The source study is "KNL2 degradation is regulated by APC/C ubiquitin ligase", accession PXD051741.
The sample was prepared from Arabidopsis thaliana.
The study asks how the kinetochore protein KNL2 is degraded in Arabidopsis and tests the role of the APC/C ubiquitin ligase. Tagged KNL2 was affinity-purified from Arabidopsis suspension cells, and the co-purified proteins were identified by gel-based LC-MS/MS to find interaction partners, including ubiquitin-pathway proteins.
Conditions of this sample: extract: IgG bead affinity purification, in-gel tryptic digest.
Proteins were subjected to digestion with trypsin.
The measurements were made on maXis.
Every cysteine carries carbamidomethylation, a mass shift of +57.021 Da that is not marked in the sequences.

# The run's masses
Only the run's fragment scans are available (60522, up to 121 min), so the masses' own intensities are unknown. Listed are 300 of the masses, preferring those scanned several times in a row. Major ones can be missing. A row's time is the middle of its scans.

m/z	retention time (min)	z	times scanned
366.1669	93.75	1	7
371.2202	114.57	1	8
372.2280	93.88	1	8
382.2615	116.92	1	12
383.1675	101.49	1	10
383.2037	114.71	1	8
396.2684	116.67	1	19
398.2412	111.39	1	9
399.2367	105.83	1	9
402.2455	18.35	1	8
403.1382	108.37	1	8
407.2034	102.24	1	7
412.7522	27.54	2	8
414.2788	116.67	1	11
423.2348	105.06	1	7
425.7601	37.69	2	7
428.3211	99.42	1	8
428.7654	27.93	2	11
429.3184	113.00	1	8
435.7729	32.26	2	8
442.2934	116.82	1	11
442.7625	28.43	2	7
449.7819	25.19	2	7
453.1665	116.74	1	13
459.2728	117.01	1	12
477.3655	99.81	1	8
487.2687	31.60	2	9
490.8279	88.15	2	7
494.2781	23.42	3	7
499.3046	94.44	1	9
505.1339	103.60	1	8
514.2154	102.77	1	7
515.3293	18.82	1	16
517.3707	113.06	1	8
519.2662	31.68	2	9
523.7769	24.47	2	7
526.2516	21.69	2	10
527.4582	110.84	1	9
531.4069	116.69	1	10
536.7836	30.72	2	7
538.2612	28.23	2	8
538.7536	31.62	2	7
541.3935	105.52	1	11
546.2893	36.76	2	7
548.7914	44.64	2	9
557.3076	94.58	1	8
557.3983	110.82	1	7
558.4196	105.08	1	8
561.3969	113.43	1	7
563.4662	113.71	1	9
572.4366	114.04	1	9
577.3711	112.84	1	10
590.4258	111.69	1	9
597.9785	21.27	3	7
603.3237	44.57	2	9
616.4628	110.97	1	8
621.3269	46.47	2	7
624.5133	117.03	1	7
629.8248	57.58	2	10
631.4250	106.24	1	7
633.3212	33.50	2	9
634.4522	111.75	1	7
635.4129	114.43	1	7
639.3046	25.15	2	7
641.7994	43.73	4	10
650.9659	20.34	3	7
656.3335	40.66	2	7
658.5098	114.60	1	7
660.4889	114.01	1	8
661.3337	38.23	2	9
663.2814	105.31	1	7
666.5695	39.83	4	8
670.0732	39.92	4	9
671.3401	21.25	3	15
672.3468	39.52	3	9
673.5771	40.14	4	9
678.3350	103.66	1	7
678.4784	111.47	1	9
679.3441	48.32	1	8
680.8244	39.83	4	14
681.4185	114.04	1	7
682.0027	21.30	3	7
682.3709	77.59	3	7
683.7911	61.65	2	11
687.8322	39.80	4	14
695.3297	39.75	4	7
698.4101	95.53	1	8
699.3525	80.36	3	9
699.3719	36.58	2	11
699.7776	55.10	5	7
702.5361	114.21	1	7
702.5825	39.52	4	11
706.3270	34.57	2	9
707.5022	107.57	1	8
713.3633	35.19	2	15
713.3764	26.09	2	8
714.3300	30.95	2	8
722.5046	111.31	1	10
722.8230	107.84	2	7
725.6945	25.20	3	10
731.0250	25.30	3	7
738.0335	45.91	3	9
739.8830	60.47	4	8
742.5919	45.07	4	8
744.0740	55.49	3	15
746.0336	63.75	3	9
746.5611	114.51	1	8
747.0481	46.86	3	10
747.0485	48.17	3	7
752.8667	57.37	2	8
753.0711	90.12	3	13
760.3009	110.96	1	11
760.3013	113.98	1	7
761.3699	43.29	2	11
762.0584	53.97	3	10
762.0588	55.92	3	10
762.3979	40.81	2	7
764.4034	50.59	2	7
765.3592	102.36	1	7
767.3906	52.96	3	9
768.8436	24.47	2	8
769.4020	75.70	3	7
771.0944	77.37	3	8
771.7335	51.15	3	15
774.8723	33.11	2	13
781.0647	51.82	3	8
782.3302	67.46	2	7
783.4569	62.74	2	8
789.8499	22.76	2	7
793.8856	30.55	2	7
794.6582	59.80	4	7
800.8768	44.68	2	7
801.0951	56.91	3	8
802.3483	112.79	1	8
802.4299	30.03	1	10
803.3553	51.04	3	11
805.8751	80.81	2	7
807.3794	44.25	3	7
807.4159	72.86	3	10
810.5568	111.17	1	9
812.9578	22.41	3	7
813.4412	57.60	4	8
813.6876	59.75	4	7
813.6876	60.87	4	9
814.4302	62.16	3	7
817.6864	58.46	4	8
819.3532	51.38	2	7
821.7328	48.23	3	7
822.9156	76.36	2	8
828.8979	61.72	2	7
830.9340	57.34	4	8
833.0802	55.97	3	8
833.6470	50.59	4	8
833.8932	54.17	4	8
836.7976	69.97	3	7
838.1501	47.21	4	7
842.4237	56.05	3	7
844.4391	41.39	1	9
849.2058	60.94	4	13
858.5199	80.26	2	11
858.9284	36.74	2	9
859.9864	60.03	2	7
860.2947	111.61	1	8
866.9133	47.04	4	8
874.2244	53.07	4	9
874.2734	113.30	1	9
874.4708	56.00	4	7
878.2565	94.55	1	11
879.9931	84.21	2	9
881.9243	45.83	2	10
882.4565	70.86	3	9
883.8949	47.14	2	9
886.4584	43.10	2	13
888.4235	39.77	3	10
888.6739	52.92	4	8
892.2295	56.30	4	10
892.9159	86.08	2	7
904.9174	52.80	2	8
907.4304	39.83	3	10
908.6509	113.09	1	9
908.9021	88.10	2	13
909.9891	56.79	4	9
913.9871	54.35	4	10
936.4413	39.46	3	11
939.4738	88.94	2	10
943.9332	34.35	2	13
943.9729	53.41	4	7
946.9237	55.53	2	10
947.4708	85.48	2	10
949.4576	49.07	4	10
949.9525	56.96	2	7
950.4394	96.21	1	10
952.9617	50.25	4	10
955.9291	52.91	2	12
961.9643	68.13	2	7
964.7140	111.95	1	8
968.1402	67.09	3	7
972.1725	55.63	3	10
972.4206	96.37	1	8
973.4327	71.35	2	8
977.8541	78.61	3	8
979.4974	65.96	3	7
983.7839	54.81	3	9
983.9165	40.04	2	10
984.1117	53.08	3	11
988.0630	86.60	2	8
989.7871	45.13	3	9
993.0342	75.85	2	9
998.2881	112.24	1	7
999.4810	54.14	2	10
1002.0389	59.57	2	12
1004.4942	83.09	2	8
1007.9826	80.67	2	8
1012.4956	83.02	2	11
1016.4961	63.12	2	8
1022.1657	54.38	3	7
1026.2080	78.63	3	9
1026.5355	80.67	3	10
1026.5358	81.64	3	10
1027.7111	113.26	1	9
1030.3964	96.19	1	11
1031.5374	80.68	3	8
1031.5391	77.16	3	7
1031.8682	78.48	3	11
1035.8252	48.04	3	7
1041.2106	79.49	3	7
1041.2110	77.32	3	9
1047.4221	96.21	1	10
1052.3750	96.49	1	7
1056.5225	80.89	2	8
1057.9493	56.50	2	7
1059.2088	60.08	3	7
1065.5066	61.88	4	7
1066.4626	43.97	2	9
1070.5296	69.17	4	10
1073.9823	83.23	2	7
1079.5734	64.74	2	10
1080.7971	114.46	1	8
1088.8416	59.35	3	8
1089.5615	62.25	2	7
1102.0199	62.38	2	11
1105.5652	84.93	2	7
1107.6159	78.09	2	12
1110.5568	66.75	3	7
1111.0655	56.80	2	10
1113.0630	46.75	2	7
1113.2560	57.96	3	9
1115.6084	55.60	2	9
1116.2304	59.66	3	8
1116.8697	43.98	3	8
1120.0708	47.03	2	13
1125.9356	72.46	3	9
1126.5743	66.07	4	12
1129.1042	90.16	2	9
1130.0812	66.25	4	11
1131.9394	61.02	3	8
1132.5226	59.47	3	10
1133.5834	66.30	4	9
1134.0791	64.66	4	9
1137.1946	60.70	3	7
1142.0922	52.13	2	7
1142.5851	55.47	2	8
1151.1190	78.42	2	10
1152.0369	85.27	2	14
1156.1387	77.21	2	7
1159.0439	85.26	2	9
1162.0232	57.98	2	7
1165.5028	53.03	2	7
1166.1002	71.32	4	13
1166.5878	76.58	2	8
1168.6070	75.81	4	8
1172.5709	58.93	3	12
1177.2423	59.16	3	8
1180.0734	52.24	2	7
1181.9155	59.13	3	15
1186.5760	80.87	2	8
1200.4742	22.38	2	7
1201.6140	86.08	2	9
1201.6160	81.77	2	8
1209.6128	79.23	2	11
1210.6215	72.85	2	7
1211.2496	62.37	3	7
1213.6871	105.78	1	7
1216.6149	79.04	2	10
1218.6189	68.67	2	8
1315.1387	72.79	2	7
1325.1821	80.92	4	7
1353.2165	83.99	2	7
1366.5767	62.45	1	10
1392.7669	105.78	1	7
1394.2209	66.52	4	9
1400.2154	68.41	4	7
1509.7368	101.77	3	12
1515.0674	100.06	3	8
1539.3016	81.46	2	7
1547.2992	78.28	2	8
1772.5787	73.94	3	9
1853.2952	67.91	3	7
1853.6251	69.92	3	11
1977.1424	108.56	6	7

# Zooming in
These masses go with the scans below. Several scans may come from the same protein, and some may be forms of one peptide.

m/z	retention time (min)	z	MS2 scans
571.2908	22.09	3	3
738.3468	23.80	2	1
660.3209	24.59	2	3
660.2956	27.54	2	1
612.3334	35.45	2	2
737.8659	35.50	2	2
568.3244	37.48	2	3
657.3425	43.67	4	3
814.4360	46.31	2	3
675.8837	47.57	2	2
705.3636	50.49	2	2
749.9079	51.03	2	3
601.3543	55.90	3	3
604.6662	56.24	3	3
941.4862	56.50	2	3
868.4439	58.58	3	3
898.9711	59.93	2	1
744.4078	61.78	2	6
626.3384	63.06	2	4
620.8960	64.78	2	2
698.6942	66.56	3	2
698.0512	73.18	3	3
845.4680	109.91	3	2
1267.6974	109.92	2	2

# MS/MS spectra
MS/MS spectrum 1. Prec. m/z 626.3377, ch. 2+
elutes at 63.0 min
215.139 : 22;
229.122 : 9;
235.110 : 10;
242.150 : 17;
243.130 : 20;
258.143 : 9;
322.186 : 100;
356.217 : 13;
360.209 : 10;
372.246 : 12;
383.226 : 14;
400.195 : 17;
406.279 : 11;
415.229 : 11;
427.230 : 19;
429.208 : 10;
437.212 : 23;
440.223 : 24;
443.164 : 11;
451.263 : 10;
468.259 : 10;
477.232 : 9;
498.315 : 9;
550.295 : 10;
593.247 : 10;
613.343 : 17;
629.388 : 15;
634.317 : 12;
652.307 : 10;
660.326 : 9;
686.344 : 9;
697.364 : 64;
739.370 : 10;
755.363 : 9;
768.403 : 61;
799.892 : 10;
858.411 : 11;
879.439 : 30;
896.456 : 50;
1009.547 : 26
Peptide call: ELLQAFIDFR, probability 0.99
From: DNA gyrase subunit A, chloroplastic/mitochondrial (GYRA, Q9CAF6)
Peak annotations: a2 at 215.139, internal-LQ at 242.150, b2 at 243.130, y2 at 322.186, b3 at 356.217, y3 at 437.212, y7-NH3++ at 440.223, y4 at 550.295, y5 at 697.364, y6 at 768.403, y7-NH3 at 879.439, y7 at 896.456, y8 at 1009.547

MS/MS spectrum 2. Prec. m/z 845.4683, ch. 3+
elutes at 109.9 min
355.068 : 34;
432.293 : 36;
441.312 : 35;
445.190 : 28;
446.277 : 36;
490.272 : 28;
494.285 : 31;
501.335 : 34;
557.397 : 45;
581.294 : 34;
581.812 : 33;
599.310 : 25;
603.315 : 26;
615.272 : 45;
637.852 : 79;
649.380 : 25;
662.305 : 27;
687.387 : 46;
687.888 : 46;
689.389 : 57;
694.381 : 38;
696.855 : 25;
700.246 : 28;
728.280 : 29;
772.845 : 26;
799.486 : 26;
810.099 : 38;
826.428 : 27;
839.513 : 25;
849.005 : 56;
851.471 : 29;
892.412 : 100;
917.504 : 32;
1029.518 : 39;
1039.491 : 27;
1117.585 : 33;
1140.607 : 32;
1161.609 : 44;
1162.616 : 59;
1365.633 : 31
Peptide call: YPLEVLAIFDIVLMDIVSTINR, probability 0.60
From: DNA replication licensing factor MCM4 (MCM4, Q0WVF5), if the peptide is right
Peak annotations: y12++ at 687.387, y12++ iso1 at 687.888, y6 at 689.389, y8 at 917.504, b10 at 1161.609, b10 iso1 at 1162.616

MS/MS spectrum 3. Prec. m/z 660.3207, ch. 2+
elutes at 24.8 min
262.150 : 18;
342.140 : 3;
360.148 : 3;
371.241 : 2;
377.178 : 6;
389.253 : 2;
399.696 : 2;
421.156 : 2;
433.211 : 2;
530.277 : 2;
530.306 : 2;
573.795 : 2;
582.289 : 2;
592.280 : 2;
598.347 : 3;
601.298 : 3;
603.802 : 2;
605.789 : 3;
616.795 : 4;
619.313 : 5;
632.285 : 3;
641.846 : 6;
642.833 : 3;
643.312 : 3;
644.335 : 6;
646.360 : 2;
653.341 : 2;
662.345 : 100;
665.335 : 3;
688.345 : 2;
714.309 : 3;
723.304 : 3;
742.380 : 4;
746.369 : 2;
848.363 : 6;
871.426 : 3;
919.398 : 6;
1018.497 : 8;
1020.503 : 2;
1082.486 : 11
Peptide call: TSVLACANPSGSR, probability 0.90
From: DNA replication licensing factor MCM4 (MCM4, Q0WVF5)
Peak annotations: y2 at 262.150, y7 at 688.345, y8 at 848.363, y9 at 919.398

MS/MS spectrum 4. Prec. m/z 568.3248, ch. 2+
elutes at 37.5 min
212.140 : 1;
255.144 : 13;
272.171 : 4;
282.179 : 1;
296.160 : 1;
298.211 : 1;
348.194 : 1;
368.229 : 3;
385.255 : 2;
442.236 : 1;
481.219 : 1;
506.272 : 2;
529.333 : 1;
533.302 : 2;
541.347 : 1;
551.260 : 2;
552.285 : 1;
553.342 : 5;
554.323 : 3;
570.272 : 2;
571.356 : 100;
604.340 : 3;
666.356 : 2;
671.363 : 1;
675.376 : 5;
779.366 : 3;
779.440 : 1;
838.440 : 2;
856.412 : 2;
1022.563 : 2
Peptide call: IALYAASSAIR, probability 0.90
From: Lysine-specific demethylase JMJ27 (JMJ27, Q8VYB9)
Peak annotations: b3 at 298.211, y5 at 533.302, y6 at 604.340, y7 at 675.376, y8 at 838.440, y10 at 1022.563

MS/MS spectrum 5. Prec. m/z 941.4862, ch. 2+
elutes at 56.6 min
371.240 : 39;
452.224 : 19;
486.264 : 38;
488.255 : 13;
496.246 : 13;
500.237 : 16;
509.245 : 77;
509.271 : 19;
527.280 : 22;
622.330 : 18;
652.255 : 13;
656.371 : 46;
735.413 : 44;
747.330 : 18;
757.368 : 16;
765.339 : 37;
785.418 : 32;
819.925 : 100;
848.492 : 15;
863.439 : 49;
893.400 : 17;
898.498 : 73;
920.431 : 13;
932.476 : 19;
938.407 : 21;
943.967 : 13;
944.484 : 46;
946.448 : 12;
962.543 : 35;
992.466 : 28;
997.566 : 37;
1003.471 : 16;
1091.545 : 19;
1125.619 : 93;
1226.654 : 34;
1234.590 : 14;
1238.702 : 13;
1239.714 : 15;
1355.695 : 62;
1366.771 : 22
Peptide call: GVSPSVETYNILIGGYGR, probability 0.99
From: Pentatricopeptide repeat-containing protein At5g12100, mitochondrial (At5g12100, Q9FMQ1)
Peak annotations: y4 at 452.224, y5 at 509.245, b6-H2O at 509.271, b6 at 527.280, y6 at 622.330, y7 at 735.413, b8 at 757.368, y15++ at 819.925, y8 at 848.492, y16++ at 863.439, b9 at 920.431, precursor-H2O++ at 932.476, y9 at 962.543, y10 at 1125.619, y11 at 1226.654, y12 at 1355.695

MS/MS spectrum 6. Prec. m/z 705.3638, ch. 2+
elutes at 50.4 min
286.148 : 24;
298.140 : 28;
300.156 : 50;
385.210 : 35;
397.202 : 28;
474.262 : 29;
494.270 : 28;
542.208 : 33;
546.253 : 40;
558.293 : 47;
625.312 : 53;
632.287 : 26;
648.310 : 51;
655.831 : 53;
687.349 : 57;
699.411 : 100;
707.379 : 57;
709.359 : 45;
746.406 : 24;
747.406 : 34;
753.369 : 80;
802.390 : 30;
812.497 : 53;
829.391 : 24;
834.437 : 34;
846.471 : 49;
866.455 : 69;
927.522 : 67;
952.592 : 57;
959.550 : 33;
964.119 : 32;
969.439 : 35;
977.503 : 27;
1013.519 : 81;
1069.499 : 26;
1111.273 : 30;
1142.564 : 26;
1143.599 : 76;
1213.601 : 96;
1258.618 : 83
Peptide call: VPAEFLQMGVYR, probability 0.99
From: Calmodulin-binding transcription activator 5 (CAMTA5, O23463)
Peak annotations: internal-PAE at 298.140, y4 at 494.270, internal-PAEFL at 558.293, y5 at 625.312, y11++ at 655.831, y6 at 753.369, y7 at 866.455, y8 at 1013.519, y9 at 1142.564, y10 at 1213.601

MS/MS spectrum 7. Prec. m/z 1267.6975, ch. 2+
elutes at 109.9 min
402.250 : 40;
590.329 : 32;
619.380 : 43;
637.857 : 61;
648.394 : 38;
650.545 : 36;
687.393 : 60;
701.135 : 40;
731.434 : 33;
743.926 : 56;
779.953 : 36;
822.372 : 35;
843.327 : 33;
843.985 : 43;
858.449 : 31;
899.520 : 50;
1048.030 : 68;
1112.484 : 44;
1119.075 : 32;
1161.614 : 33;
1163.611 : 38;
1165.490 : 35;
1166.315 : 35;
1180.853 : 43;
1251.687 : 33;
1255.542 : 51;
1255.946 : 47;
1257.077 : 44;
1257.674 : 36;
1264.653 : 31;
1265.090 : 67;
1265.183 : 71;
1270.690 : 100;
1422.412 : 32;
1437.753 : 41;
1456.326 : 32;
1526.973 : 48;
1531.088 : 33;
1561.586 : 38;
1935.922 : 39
Peptide call: YPLEVLAIFDIVLMDIVSTINR, probability 0.60
From: DNA replication licensing factor MCM4 (MCM4, Q0WVF5), if the peptide is right
Peak annotations: y3 at 402.250, y5 at 590.329, y12++ at 687.393, b8 at 899.520, b10 at 1161.614

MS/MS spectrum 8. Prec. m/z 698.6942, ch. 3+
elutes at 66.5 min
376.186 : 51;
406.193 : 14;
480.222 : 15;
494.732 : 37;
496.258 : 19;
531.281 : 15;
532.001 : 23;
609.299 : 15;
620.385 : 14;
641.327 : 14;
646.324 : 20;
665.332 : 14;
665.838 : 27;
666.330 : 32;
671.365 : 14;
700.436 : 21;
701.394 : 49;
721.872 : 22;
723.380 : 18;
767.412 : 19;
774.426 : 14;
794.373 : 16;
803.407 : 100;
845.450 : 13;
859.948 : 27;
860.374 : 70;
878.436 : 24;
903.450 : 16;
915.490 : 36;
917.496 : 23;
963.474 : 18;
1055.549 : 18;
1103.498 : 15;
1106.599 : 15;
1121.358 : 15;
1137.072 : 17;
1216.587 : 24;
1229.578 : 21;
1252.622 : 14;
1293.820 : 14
Peptide call: FDLIYLILDKPDEQTDR, probability 0.99
From: DNA replication licensing factor MCM4 (MCM4, Q0WVF5)
Peak annotations: b3 at 376.186, y8++ at 494.732, y11++ at 665.332, y12++ at 721.872, y13++ at 803.407, y14++ at 859.948, y7 at 860.374, y9 at 1103.498, b9 at 1106.599, y10 at 1216.587

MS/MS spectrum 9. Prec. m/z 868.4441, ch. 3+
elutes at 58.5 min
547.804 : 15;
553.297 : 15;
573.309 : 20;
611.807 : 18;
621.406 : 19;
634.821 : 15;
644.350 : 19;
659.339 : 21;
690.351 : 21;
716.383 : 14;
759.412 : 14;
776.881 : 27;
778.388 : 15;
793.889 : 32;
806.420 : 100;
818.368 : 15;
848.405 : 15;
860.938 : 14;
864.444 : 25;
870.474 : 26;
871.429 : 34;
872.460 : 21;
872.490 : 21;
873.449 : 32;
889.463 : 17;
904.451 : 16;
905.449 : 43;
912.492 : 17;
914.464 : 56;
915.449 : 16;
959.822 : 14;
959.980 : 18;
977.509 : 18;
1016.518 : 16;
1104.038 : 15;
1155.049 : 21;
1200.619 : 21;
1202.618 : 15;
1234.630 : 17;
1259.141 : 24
Peptide call: GLKPDVFTYNSLISGYGFAGNVQR, probability 0.60
From: Pentatricopeptide repeat-containing protein At5g12100, mitochondrial (At5g12100, Q9FMQ1), if the peptide is right
Peak annotations: y5 at 573.309, b11++ at 611.807, y12++ at 634.821, y6 at 644.350, b12-H2O++ at 659.339, b13-NH3++ at 716.383, y17-NH3++ at 915.449

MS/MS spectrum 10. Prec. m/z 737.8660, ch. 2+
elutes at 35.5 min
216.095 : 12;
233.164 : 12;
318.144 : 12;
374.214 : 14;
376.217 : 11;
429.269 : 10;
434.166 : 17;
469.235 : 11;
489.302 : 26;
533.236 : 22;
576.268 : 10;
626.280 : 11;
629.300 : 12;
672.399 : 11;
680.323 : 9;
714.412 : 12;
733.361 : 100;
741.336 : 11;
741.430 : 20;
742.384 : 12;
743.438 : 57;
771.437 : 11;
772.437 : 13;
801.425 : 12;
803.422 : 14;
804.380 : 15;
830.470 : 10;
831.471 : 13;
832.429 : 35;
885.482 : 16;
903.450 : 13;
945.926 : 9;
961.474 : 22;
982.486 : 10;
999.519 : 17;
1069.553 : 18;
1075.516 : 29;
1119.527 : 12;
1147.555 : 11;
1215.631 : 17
Peptide call: SIQANEVPFDQAR, probability 0.90
From: Calmodulin-binding transcription activator 5 (CAMTA5, O23463)
Peak annotations: y3 at 374.214, b6-NH3 at 626.280, y11-NH3++ at 629.300, y6 at 733.361, y7 at 832.429, y8 at 961.474, y9 at 1075.516
Likely interfering peptide: FLEQQNQVLQTK, charge 2, m/z 738.39; its peaks: y3 at 376.217, y4 at 489.302, y7 at 830.470, y10 at 1215.631

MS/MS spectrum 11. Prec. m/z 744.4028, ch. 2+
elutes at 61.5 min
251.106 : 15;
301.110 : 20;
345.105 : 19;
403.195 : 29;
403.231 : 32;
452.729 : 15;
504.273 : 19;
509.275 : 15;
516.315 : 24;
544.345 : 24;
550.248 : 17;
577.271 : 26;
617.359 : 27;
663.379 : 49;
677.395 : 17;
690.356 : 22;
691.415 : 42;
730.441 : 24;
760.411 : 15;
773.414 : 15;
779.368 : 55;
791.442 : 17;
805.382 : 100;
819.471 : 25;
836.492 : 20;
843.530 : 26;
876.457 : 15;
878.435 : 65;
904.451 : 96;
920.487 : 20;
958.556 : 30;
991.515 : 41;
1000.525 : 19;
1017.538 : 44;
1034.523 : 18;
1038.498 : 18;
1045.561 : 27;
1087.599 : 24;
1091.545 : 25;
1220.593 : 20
Peptide call: LSEAEDLLLEISR, probability 0.90
From: Pentatricopeptide repeat-containing protein At5g12100, mitochondrial (At5g12100, Q9FMQ1)
Peak annotations: y4 at 504.273, y5 at 617.359, y6 at 730.441, y7 at 843.530, y8 at 958.556, y9 at 1087.599

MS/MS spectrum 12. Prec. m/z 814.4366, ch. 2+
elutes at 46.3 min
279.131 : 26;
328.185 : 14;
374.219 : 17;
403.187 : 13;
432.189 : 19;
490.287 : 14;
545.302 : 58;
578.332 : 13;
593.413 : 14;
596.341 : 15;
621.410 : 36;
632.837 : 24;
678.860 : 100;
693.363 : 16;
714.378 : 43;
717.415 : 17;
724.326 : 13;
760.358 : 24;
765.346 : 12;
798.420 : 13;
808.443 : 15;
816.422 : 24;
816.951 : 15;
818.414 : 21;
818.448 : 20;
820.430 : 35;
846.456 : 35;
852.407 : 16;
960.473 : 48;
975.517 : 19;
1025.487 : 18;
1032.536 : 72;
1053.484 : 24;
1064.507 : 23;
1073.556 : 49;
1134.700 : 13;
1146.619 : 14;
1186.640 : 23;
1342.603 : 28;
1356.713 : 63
Peptide call: SLAPNIWELDDVKK, probability 0.90
From: DNA replication licensing factor MCM4 (MCM4, Q0WVF5)
Peak annotations: b6-H2O at 578.332, b6 at 596.341, y11++ at 678.860, y12++ at 714.378, y6 at 717.415, y7 at 846.456, y8 at 1032.536, y11 at 1356.713

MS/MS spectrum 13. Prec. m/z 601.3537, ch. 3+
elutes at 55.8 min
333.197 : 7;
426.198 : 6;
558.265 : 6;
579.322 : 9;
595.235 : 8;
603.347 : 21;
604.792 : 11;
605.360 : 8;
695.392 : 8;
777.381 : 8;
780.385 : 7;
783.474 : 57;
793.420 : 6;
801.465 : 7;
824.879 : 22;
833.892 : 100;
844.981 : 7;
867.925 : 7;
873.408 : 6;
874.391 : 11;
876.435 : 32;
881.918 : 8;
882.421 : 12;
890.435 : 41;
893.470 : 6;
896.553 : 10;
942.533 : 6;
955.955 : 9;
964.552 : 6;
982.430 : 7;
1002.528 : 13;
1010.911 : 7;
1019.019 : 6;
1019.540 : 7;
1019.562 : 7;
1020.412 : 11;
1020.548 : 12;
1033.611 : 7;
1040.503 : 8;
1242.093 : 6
Peptide call: LSVIENIHLPPTLLSR, probability 0.90
From: DNA replication licensing factor MCM4 (MCM4, Q0WVF5)
Peak annotations: y12++ at 695.392, y7 at 783.474, y14++ at 801.465, y15++ at 844.981, y8 at 896.553, y9 at 1033.611

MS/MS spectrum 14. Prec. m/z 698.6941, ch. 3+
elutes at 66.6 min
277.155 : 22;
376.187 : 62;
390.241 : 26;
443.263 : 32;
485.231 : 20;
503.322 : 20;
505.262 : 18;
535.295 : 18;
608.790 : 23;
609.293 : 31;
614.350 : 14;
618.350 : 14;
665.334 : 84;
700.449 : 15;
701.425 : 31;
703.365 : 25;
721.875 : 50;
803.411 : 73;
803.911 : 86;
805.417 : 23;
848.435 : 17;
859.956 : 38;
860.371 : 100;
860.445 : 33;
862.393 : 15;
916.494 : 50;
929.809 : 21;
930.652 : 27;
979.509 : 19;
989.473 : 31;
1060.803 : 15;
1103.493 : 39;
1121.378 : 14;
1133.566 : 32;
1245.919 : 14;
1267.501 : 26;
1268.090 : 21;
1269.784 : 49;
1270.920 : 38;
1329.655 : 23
The same precursor as scan 8 and at about the same time. Shared peaks include scan 8's b3, y7, y9, y11++, y12++, y13++ and y14++.
Peptide call: FDLIYLILDKPDEQTDR, probability 0.99
From: DNA replication licensing factor MCM4 (MCM4, Q0WVF5)
Peak annotations: internal-IY at 277.155, b3 at 376.187, internal-LIY at 390.241, internal-LIYL at 503.322, internal-DLIY at 505.262, y10++ at 608.790, y10++ iso1 at 609.293, y11++ at 665.334, y12++ at 721.875, y13++ at 803.411, y13++ iso1 at 803.911, y14++ at 859.956, y7 at 860.371, y15++ at 916.494, y9 at 1103.493, y11 at 1329.655

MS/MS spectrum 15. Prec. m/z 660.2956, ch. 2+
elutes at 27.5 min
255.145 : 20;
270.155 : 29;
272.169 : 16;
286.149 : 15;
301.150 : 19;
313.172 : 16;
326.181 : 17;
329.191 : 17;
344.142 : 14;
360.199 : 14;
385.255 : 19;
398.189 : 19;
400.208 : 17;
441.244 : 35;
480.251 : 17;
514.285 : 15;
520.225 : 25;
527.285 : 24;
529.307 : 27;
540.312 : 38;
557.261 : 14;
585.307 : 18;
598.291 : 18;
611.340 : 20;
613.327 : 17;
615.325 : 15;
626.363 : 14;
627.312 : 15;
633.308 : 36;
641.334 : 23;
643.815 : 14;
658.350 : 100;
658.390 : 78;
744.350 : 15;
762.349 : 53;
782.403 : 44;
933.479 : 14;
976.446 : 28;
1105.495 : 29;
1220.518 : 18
Peptide call: VDEDVELDEEK, probability 0.99
From: DNA replication licensing factor MCM4 (MCM4, Q0WVF5)
Peak annotations: b3 at 344.142, y4 at 520.225, y5 at 633.308, y6-H2O at 744.350, y6 at 762.349, y8 at 976.446, y9 at 1105.495, y10 at 1220.518

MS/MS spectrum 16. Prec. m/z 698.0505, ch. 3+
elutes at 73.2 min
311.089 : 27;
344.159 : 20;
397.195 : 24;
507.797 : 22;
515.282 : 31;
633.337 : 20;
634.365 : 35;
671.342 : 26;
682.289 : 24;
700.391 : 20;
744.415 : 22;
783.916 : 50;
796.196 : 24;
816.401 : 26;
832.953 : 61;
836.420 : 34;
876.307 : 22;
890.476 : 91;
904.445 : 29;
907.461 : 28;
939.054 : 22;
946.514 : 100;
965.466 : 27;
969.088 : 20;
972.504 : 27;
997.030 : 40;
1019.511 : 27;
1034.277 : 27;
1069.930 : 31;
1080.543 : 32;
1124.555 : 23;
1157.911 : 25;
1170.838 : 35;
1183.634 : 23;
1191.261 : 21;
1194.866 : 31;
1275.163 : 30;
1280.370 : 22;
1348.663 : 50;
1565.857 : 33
Peptide call: VTINVFLNILESDFRPSK, probability 0.90
From: Pentatricopeptide repeat-containing protein At5g12100, mitochondrial (At5g12100, Q9FMQ1)
Peak annotations: y5 at 634.365, y14++ at 832.953, y7 at 836.420, y16++ at 946.514, y8 at 965.466, y17++ at 997.030

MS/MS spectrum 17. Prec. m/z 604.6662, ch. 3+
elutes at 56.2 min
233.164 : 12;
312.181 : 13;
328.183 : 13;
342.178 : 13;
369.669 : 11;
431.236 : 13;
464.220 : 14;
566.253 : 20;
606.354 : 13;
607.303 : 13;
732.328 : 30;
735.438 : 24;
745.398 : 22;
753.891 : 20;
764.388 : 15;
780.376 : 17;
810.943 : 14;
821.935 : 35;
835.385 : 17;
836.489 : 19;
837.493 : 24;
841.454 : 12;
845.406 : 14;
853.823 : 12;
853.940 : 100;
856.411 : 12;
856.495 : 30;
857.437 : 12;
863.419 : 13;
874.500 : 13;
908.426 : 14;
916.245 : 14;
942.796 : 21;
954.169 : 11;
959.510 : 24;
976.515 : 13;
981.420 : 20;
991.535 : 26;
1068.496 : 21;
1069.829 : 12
Peptide call: ADHIEPSLITFNTLLK, probability 0.90
From: Pentatricopeptide repeat-containing protein At5g12100, mitochondrial (At5g12100, Q9FMQ1)
Peak annotations: b5 at 566.253, b7-H2O at 732.328, y6 at 735.438, y7 at 836.489, b8-H2O at 845.406, b8 at 863.419, b9 at 976.515

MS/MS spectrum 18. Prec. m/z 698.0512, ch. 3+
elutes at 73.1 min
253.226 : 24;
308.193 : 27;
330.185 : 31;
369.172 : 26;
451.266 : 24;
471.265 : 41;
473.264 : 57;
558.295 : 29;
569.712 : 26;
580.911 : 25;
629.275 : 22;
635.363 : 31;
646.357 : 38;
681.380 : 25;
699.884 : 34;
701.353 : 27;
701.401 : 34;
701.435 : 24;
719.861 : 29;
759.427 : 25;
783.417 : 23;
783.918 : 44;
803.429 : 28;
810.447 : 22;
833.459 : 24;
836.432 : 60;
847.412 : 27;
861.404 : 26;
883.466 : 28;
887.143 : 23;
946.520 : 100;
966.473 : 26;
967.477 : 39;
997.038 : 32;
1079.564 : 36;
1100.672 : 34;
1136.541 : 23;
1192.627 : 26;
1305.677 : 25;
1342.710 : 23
Same precursor as scan 16 and at about the same time. The peaks in common include that scan's y7, y16++ and y17++.
Peptide call: VTINVFLNILESDFRPSK, probability 0.90
From: Pentatricopeptide repeat-containing protein At5g12100, mitochondrial (At5g12100, Q9FMQ1)
Peak annotations: y13++ at 783.417, y13++ iso1 at 783.918, y7 at 836.432, y16++ at 946.520, y17++ at 997.038, y11 at 1305.677

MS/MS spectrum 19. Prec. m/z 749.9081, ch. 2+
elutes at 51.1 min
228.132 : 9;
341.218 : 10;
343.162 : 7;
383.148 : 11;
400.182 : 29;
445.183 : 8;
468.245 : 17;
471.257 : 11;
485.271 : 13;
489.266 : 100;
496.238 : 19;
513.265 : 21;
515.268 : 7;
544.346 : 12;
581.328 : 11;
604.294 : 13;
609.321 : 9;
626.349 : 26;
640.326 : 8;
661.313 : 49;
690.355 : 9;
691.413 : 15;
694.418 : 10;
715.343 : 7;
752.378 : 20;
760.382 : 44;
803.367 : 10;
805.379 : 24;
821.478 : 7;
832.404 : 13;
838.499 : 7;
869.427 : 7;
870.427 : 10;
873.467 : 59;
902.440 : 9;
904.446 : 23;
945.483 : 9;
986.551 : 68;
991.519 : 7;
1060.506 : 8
Peptide call: GDINILLVGDPGTSK, probability 0.99
From: DNA replication licensing factor MCM4 (MCM4, Q0WVF5)
Peak annotations: internal-IN at 228.132, internal-INI at 341.218, internal-DIN at 343.162, b4 at 400.182, y5-H2O at 471.257, a5 at 485.271, y5 at 489.266, b5-NH3 at 496.238, b5 at 513.265, y6 at 604.294, b6-NH3 at 609.321, b6 at 626.349, y7 at 661.313, y8 at 760.382, b8-NH3 at 821.478, b8 at 838.499, y9 at 873.467, y10 at 986.551

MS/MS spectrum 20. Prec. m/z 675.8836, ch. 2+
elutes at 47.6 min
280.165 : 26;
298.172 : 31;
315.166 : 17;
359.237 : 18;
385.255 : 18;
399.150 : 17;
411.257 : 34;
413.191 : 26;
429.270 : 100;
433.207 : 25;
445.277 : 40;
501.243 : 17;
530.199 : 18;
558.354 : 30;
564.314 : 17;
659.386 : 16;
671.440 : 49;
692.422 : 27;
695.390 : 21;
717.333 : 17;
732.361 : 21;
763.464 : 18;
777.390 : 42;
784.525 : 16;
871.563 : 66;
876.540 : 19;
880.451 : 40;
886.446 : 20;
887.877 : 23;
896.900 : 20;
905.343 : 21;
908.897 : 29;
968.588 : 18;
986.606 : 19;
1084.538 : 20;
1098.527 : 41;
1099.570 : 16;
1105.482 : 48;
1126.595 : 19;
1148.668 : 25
Peptide call: TTYNSLILGQLK, probability 0.99
From: Pentatricopeptide repeat-containing protein At5g12100, mitochondrial (At5g12100, Q9FMQ1)
Peak annotations: internal-NSL at 315.166, y4 at 445.277, y5 at 558.354, y6 at 671.440, y7 at 784.525, y8 at 871.563, y9-NH3 at 968.588, y10 at 1148.668

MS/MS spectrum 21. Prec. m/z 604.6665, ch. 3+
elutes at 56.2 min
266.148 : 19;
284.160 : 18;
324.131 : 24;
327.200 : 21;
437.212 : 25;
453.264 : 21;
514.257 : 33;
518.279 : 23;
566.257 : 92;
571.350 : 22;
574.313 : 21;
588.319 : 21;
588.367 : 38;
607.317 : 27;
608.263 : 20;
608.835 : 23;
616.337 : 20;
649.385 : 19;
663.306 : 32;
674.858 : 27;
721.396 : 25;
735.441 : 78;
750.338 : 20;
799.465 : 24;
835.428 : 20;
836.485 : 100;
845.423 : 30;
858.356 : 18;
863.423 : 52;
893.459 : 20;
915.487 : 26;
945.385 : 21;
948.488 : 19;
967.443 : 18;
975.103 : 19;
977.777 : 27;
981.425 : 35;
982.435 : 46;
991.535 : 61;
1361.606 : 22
Same precursor as scan 17 and at about the same time. Recurring here: scan 17's b5, b8, y6 and y7.
Peptide call: ADHIEPSLITFNTLLK, probability 0.99
From: Pentatricopeptide repeat-containing protein At5g12100, mitochondrial (At5g12100, Q9FMQ1)
Peak annotations: b3 at 324.131, b4 at 437.212, b5 at 566.257, y5-NH3 at 571.350, y5 at 588.367, b6 at 663.306, y6 at 735.441, b7 at 750.338, a8 at 835.428, y7 at 836.485, b8-H2O at 845.423, b8 at 863.423

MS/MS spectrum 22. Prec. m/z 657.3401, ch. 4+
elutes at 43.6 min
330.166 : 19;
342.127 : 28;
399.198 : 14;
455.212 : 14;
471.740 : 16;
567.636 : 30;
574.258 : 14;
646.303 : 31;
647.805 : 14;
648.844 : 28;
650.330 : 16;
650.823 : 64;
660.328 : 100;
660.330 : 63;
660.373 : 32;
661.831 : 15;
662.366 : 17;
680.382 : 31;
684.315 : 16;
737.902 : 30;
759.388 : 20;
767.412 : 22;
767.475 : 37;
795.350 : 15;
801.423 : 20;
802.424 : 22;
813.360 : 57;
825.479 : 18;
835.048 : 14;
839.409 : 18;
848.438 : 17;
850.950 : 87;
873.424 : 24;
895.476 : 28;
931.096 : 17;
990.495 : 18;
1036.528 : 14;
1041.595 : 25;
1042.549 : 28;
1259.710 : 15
Peptide call: LQETPDEIPEGGTPHTVSLLLHDK, probability 0.90
From: DNA replication licensing factor MCM4 (MCM4, Q0WVF5)
Peak annotations: internal-PDE at 342.127, y3 at 399.198, b4-NH3 at 455.212, y16+++ at 567.636, b6 at 684.315, y14++ at 737.902, b7-H2O at 795.350, y15++ at 802.424, b7 at 813.360, y7 at 825.479, y16++ at 850.950, y11 at 1259.710

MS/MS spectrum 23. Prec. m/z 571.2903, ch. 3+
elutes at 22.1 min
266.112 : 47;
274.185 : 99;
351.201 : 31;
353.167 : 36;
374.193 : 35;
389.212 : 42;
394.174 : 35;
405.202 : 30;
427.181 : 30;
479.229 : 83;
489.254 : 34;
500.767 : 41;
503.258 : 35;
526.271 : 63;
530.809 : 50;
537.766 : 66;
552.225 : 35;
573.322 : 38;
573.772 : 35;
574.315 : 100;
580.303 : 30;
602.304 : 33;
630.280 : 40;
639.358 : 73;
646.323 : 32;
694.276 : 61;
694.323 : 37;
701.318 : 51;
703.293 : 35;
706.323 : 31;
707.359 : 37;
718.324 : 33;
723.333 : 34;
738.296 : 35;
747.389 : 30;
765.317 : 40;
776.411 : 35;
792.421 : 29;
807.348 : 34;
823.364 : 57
Peptide call: HGGNINTEIHLHDVR, probability 0.99
From: DNA replication licensing factor MCM4 (MCM4, Q0WVF5)
Peak annotations: y2 at 274.185, y3 at 389.212, b5 at 479.229, y8-H2O++ at 500.767, y4 at 526.271, y5 at 639.358, b7 at 694.323, y6 at 776.411, b8 at 823.364

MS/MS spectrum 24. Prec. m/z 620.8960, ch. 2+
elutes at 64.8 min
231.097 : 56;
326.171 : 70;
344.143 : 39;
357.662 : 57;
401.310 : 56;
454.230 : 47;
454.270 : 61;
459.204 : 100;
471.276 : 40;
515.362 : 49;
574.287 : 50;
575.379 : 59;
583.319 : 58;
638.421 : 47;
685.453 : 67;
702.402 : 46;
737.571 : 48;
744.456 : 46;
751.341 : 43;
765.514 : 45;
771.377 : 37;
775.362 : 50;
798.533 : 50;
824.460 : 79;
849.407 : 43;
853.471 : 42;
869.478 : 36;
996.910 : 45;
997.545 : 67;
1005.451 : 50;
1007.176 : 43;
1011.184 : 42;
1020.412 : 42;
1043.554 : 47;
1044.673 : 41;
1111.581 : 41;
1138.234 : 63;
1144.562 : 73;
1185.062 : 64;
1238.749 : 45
Peptide call: ETLVLQILALK, probability 0.90
From: Vacuolar sorting protein 3 (VPS3, F4I312)
Peak annotations: b2 at 231.097, b3-H2O at 326.171, y6 at 685.453, y7 at 798.533

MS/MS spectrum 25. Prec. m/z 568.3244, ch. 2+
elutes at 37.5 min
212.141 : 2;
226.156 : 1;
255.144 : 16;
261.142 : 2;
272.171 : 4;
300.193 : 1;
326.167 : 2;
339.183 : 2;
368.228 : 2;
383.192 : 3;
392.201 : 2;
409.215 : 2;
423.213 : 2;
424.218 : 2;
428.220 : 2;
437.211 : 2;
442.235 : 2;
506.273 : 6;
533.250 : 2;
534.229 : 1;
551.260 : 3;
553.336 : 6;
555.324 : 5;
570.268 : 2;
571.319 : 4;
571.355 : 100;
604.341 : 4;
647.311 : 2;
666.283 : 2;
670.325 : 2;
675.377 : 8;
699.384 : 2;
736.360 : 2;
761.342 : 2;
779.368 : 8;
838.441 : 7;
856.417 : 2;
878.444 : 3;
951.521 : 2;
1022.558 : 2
The same precursor as scan 4 and at about the same time. Shared peaks include that scan's y6, y7, y8 and y10.
Peptide call: IALYAASSAIR, probability 0.90
From: Lysine-specific demethylase JMJ27 (JMJ27, Q8VYB9)
Peak annotations: y6 at 604.341, y7 at 675.377, y8 at 838.441, y9 at 951.521, y10 at 1022.558

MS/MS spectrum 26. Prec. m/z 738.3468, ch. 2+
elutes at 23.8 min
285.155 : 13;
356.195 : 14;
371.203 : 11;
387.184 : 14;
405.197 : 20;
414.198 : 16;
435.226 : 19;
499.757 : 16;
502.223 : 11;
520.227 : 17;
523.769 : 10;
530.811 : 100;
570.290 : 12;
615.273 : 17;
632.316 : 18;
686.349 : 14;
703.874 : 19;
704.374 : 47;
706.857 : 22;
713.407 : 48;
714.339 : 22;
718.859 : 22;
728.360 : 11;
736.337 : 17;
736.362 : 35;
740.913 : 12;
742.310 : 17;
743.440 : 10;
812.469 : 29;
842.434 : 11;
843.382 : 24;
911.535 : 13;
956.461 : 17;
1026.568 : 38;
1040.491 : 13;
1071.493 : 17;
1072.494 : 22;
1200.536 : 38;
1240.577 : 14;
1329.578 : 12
Peptide call: RVDEDVELDEEK, probability 0.99
From: DNA replication licensing factor MCM4 (MCM4, Q0WVF5)
Peak annotations: b3 at 371.203, y3-H2O at 387.184, y3 at 405.197, y4 at 520.227, b5 at 615.273, a6 at 686.349, b6 at 714.339, b7 at 843.382, b8 at 956.461, b9 at 1071.493, b9 iso1 at 1072.494, b10 at 1200.536, b11 at 1329.578

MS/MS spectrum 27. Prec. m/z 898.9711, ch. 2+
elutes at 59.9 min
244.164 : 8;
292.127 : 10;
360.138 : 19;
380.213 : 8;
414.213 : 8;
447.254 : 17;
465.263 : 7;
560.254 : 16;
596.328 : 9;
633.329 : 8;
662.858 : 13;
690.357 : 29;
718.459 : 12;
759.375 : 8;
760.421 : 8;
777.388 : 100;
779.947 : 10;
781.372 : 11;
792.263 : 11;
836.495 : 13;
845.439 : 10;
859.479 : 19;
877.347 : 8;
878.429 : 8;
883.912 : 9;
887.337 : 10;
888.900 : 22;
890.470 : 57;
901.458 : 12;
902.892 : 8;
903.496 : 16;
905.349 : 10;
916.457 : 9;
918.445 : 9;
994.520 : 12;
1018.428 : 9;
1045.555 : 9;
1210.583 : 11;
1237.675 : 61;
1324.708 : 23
Peptide call: TEELSPEQVIQAIDPK, probability 0.90
From: Vacuolar sorting protein 3 (VPS3, F4I312)
Peak annotations: y2 at 244.164, b3 at 360.138, b5 at 560.254, y12++ at 662.858, y11 at 1237.675, y12 at 1324.708

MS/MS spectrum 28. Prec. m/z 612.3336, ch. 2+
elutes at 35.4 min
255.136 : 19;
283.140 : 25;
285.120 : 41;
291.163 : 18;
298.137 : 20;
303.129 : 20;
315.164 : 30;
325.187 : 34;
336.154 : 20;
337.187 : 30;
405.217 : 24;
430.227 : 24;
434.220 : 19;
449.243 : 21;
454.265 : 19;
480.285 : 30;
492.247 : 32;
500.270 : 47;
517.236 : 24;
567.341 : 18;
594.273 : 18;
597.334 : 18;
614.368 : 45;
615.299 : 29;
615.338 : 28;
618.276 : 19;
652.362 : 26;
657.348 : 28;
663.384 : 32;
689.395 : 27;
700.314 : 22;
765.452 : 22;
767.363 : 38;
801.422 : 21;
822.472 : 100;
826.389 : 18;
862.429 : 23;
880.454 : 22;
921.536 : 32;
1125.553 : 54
Peptide call: GSSAVGLTAYVAK, probability 0.90
From: DNA replication licensing factor MCM4 (MCM4, Q0WVF5)
Peak annotations: b4-H2O at 285.120, b4 at 303.129, internal-SAVG at 315.164, internal-TAY at 336.154, y4 at 480.285, y6 at 652.362, y7 at 765.452, y8 at 822.472, y9 at 921.536

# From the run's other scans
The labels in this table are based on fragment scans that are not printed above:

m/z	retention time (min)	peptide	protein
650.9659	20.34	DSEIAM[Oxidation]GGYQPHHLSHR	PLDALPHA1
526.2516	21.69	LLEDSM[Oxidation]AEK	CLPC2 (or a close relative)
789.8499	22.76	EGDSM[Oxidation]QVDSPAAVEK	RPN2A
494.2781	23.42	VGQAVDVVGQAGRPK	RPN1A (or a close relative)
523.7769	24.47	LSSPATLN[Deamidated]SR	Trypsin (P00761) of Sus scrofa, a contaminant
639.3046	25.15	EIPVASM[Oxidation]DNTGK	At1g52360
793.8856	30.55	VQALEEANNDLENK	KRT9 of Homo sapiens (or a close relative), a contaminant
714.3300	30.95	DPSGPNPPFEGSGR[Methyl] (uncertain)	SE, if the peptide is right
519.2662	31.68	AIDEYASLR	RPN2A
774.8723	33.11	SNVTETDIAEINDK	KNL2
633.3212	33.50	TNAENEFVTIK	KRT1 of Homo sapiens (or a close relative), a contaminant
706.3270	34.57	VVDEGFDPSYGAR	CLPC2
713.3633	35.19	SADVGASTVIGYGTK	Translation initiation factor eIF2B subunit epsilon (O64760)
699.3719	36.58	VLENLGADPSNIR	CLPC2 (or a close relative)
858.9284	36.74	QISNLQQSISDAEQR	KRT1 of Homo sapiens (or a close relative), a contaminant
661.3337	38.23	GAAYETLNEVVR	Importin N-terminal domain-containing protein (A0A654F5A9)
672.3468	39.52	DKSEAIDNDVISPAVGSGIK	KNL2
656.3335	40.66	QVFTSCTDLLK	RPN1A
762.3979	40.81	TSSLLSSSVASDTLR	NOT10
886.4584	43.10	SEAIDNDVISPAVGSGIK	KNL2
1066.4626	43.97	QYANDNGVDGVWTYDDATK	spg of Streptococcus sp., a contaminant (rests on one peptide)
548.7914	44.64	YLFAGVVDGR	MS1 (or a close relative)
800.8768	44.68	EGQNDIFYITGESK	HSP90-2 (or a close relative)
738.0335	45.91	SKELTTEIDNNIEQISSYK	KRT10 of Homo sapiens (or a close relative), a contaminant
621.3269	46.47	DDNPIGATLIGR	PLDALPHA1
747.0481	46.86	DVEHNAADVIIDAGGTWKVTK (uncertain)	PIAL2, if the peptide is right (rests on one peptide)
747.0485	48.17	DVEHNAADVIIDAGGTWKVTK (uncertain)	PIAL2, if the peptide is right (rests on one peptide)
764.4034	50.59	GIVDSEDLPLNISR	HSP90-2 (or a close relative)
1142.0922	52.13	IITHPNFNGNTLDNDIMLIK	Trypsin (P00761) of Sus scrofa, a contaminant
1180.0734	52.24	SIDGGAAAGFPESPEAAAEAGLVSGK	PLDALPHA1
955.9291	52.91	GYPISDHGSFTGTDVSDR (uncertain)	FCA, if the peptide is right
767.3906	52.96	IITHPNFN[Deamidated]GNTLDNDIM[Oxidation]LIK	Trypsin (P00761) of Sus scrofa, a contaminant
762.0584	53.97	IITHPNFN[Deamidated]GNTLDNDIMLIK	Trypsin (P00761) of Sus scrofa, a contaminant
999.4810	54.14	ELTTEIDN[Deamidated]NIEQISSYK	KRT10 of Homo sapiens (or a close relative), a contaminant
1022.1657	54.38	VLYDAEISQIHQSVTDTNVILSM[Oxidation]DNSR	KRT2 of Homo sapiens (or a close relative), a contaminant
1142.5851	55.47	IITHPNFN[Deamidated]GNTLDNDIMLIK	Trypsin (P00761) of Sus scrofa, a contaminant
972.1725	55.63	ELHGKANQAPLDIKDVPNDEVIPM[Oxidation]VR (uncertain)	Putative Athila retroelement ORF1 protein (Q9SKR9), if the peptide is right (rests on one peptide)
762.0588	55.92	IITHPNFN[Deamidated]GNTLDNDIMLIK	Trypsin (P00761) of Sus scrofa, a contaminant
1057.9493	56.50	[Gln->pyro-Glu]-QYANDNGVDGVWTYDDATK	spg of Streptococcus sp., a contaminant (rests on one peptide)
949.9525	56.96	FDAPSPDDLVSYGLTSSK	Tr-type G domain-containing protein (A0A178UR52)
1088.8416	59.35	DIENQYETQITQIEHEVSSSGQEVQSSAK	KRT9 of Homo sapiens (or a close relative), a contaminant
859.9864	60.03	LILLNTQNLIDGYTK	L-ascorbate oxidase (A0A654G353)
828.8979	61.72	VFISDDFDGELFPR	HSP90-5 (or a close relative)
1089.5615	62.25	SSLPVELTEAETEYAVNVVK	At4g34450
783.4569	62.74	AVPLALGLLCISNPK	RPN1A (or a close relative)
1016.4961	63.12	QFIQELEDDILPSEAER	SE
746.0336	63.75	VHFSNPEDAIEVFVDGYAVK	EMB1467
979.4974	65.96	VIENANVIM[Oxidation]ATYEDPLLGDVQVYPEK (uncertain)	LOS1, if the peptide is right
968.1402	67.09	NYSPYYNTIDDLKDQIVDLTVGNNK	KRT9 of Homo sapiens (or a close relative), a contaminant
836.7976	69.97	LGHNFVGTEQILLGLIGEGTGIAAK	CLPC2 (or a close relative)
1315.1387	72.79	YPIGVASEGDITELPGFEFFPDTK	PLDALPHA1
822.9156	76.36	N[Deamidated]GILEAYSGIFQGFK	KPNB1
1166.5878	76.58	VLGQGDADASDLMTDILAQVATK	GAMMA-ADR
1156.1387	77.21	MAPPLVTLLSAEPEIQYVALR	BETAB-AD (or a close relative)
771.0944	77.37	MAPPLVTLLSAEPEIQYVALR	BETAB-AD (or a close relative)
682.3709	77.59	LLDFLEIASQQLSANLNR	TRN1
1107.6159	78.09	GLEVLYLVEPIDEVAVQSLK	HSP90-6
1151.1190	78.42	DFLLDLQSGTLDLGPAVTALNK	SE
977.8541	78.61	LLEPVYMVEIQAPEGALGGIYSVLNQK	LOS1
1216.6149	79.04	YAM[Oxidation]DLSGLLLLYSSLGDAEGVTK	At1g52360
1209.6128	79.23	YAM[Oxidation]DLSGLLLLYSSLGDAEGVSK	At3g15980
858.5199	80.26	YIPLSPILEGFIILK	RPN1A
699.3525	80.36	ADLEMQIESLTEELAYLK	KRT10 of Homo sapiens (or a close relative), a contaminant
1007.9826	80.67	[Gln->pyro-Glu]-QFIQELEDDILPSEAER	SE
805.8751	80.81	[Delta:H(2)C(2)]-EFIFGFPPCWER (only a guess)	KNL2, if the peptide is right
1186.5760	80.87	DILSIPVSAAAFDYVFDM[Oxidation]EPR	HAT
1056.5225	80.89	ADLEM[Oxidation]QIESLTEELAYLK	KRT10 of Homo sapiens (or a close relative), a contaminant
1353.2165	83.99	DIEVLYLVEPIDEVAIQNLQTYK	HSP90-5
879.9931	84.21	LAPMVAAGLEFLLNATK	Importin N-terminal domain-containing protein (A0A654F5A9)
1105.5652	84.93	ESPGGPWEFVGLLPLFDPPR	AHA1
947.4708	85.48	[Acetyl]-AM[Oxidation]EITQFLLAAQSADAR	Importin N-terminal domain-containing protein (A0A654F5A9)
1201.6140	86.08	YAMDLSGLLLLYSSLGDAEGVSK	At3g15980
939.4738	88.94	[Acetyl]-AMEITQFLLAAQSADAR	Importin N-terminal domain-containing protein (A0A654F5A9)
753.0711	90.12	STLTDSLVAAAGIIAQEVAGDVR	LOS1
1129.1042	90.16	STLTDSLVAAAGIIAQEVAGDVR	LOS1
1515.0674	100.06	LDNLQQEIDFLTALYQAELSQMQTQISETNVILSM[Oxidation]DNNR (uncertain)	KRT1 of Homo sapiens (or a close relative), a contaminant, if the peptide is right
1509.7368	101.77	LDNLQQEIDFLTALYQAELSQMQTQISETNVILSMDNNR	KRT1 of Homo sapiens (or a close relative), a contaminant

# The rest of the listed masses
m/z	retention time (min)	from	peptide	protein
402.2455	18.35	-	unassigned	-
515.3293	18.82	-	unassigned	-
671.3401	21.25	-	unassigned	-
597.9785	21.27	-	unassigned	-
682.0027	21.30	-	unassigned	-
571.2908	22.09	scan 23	HGGNINTEIHLHDVR	MCM4
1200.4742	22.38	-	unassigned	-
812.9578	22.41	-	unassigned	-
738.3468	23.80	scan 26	RVDEDVELDEEK	MCM4
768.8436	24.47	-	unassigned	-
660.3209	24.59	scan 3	TSVLACANPSGSR	MCM4
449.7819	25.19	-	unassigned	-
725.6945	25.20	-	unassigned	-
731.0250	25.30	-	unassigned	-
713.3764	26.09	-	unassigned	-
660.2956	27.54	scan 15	VDEDVELDEEK	MCM4
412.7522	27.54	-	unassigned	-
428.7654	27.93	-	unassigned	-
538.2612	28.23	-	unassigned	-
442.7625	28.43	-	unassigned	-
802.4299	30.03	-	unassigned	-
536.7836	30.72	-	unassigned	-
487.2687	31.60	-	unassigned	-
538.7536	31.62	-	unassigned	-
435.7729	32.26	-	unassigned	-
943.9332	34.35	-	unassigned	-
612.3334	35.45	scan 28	GSSAVGLTAYVAK	MCM4
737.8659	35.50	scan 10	SIQANEVPFDQAR	CAMTA5
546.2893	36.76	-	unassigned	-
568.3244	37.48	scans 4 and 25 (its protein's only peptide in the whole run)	IALYAASSAIR	JMJ27 (rests on one peptide)
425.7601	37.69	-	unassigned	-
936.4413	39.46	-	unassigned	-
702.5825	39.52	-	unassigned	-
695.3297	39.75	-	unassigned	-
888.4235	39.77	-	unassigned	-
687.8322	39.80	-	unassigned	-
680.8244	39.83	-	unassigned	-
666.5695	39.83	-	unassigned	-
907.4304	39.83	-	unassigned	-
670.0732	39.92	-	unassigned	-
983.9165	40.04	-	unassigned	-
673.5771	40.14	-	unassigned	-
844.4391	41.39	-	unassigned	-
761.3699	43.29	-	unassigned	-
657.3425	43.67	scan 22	LQETPDEIPEGGTPHTVSLLLHDK	MCM4
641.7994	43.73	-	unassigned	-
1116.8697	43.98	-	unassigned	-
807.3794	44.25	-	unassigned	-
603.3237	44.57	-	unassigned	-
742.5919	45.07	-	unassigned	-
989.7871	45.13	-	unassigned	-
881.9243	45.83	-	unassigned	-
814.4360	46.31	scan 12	SLAPNIWELDDVKK	MCM4
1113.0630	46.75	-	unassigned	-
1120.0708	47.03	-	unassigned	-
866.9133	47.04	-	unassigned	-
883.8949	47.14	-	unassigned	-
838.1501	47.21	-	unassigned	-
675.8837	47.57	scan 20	TTYNSLILGQLK	At5g12100
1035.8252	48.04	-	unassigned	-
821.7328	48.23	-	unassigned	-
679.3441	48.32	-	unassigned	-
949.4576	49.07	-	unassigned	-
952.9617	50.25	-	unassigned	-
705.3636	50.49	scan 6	VPAEFLQMGVYR	CAMTA5
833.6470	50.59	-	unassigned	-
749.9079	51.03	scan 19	GDINILLVGDPGTSK	MCM4
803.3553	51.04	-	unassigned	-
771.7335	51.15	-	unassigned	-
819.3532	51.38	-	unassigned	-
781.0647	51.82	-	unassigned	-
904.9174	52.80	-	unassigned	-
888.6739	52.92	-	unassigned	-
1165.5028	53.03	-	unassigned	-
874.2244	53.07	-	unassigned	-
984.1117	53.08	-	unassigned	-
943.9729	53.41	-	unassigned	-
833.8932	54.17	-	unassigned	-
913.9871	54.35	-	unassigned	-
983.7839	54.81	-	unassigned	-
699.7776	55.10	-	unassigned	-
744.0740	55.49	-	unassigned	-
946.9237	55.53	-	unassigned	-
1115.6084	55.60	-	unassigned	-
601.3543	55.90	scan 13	LSVIENIHLPPTLLSR	MCM4
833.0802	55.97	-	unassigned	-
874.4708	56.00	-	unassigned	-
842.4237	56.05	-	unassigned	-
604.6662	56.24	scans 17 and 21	ADHIEPSLITFNTLLK	At5g12100
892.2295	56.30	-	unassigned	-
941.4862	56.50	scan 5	GVSPSVETYNILIGGYGR	At5g12100
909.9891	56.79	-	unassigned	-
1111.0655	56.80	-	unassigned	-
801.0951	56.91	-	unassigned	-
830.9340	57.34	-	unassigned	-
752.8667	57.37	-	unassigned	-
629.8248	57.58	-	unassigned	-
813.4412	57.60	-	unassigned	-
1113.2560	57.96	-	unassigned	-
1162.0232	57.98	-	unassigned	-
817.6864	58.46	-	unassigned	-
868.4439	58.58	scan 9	GLKPDVFTYNSLISGYGFAGNVQR (uncertain)	At5g12100, if the peptide is right
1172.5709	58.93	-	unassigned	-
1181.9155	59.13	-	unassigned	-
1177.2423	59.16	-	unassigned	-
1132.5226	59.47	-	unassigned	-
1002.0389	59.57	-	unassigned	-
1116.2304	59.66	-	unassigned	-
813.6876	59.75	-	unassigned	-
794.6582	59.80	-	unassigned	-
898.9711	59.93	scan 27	TEELSPEQVIQAIDPK	VPS3
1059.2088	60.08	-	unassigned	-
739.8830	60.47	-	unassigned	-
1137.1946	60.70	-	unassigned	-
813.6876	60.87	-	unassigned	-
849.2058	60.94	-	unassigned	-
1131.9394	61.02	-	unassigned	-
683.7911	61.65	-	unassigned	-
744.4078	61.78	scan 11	LSEAEDLLLEISR	At5g12100
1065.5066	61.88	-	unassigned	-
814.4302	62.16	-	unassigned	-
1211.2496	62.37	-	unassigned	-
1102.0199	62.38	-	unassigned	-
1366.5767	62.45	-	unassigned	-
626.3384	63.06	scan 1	ELLQAFIDFR	GYRA
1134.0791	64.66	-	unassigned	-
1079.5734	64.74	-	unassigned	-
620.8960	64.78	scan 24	ETLVLQILALK	VPS3
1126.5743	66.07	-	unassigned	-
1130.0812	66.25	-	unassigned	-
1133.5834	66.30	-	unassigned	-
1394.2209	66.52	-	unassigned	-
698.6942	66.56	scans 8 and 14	FDLIYLILDKPDEQTDR	MCM4
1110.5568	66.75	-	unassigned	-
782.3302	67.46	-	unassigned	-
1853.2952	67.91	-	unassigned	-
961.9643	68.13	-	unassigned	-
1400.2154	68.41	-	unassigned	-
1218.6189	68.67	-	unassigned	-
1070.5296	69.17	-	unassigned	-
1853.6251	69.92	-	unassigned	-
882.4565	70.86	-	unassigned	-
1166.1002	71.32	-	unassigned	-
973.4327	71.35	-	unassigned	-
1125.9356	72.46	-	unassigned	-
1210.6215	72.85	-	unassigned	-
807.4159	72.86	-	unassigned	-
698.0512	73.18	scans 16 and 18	VTINVFLNILESDFRPSK	At5g12100
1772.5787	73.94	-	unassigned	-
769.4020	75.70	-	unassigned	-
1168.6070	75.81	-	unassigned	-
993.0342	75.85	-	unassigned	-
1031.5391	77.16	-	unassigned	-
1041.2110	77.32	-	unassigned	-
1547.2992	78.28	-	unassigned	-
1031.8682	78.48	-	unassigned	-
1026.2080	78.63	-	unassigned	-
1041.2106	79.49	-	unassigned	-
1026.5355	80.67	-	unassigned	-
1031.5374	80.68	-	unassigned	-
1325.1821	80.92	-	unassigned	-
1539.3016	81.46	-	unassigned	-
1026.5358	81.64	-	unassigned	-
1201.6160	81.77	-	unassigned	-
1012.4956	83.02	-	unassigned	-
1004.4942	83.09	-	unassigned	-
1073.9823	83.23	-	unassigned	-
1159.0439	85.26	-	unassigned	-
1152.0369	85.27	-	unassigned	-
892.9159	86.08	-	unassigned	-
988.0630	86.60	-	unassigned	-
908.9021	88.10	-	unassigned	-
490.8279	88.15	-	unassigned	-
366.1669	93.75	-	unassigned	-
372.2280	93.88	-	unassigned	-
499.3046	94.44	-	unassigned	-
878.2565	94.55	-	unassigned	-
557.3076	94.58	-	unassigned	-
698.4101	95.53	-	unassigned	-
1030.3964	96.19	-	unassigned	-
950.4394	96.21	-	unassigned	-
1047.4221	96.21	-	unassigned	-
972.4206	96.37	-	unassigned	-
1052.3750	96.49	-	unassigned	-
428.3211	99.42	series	probably a PEG-type polymer or detergent, in a series with steps of C2H4O	-
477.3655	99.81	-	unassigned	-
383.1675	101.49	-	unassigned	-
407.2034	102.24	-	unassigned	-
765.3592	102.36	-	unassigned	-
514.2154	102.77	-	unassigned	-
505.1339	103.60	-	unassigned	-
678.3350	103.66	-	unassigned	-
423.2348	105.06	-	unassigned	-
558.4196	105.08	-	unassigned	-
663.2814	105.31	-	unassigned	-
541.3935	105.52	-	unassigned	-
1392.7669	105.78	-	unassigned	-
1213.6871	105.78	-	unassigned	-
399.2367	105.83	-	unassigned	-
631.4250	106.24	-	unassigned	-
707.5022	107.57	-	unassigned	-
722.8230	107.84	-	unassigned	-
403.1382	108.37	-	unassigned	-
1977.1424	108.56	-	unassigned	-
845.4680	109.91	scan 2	YPLEVLAIFDIVLMDIVSTINR (uncertain)	MCM4, if the peptide is right
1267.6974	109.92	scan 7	YPLEVLAIFDIVLMDIVSTINR (uncertain)	MCM4, if the peptide is right
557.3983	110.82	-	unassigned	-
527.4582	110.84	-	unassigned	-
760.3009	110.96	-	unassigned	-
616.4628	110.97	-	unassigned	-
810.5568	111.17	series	probably a PEG-type polymer or detergent, in a series with steps of C2H4O	-
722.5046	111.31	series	probably a PEG-type polymer or detergent, in a series with steps of C2H4O	-
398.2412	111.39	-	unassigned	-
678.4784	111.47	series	probably a PEG-type polymer or detergent, in a series with steps of C2H4O	-
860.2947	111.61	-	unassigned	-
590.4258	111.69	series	probably a PEG-type polymer or detergent, in a series with steps of C2H4O	-
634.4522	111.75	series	probably a PEG-type polymer or detergent, in a series with steps of C2H4O	-
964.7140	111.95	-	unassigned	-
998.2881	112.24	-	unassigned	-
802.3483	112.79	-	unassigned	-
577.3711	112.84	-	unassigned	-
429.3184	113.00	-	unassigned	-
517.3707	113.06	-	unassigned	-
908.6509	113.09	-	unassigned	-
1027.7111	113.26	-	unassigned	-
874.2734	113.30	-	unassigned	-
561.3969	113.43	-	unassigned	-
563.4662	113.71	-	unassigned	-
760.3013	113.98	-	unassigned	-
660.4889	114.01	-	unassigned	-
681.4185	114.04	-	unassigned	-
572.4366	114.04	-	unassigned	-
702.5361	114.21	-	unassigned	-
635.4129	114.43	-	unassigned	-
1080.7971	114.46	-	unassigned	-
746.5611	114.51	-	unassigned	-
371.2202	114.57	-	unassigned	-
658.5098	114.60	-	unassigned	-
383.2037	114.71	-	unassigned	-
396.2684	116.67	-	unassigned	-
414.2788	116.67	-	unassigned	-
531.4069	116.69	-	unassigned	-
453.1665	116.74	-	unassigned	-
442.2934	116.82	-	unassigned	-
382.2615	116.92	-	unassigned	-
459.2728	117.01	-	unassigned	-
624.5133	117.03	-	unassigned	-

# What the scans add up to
- Scans 3, 8, 12, 13, 14, 15, 19, 22, 23, 26 and 28: 10 peptides of DNA replication licensing factor MCM4 (MCM4, Q0WVF5). These scans cover residues 322-345, 411-422, 442-455, 477-491, 512-524, 586-598, 603-635 and 811-825 of its 847 residues. Scans 2 and 7 may belong here too.
- Scans 5, 11, 16, 17, 18, 20 and 21: 5 peptides of Pentatricopeptide repeat-containing protein At5g12100, mitochondrial (At5g12100, Q9FMQ1). These scans cover residues 162-179, 277-292, 454-471, 580-592 and 701-712 of its 816 residues. Scan 9 may belong here too.
- Scans 6 and 10: 2 peptides of Calmodulin-binding transcription activator 5 (CAMTA5, O23463). These scans cover residues 418-429 and 534-546 of its 923 residues.
- Scans 24 and 27: 2 peptides of Vacuolar sorting protein 3 (VPS3, F4I312). These scans cover residues 670-685 and 798-808 of its 984 residues.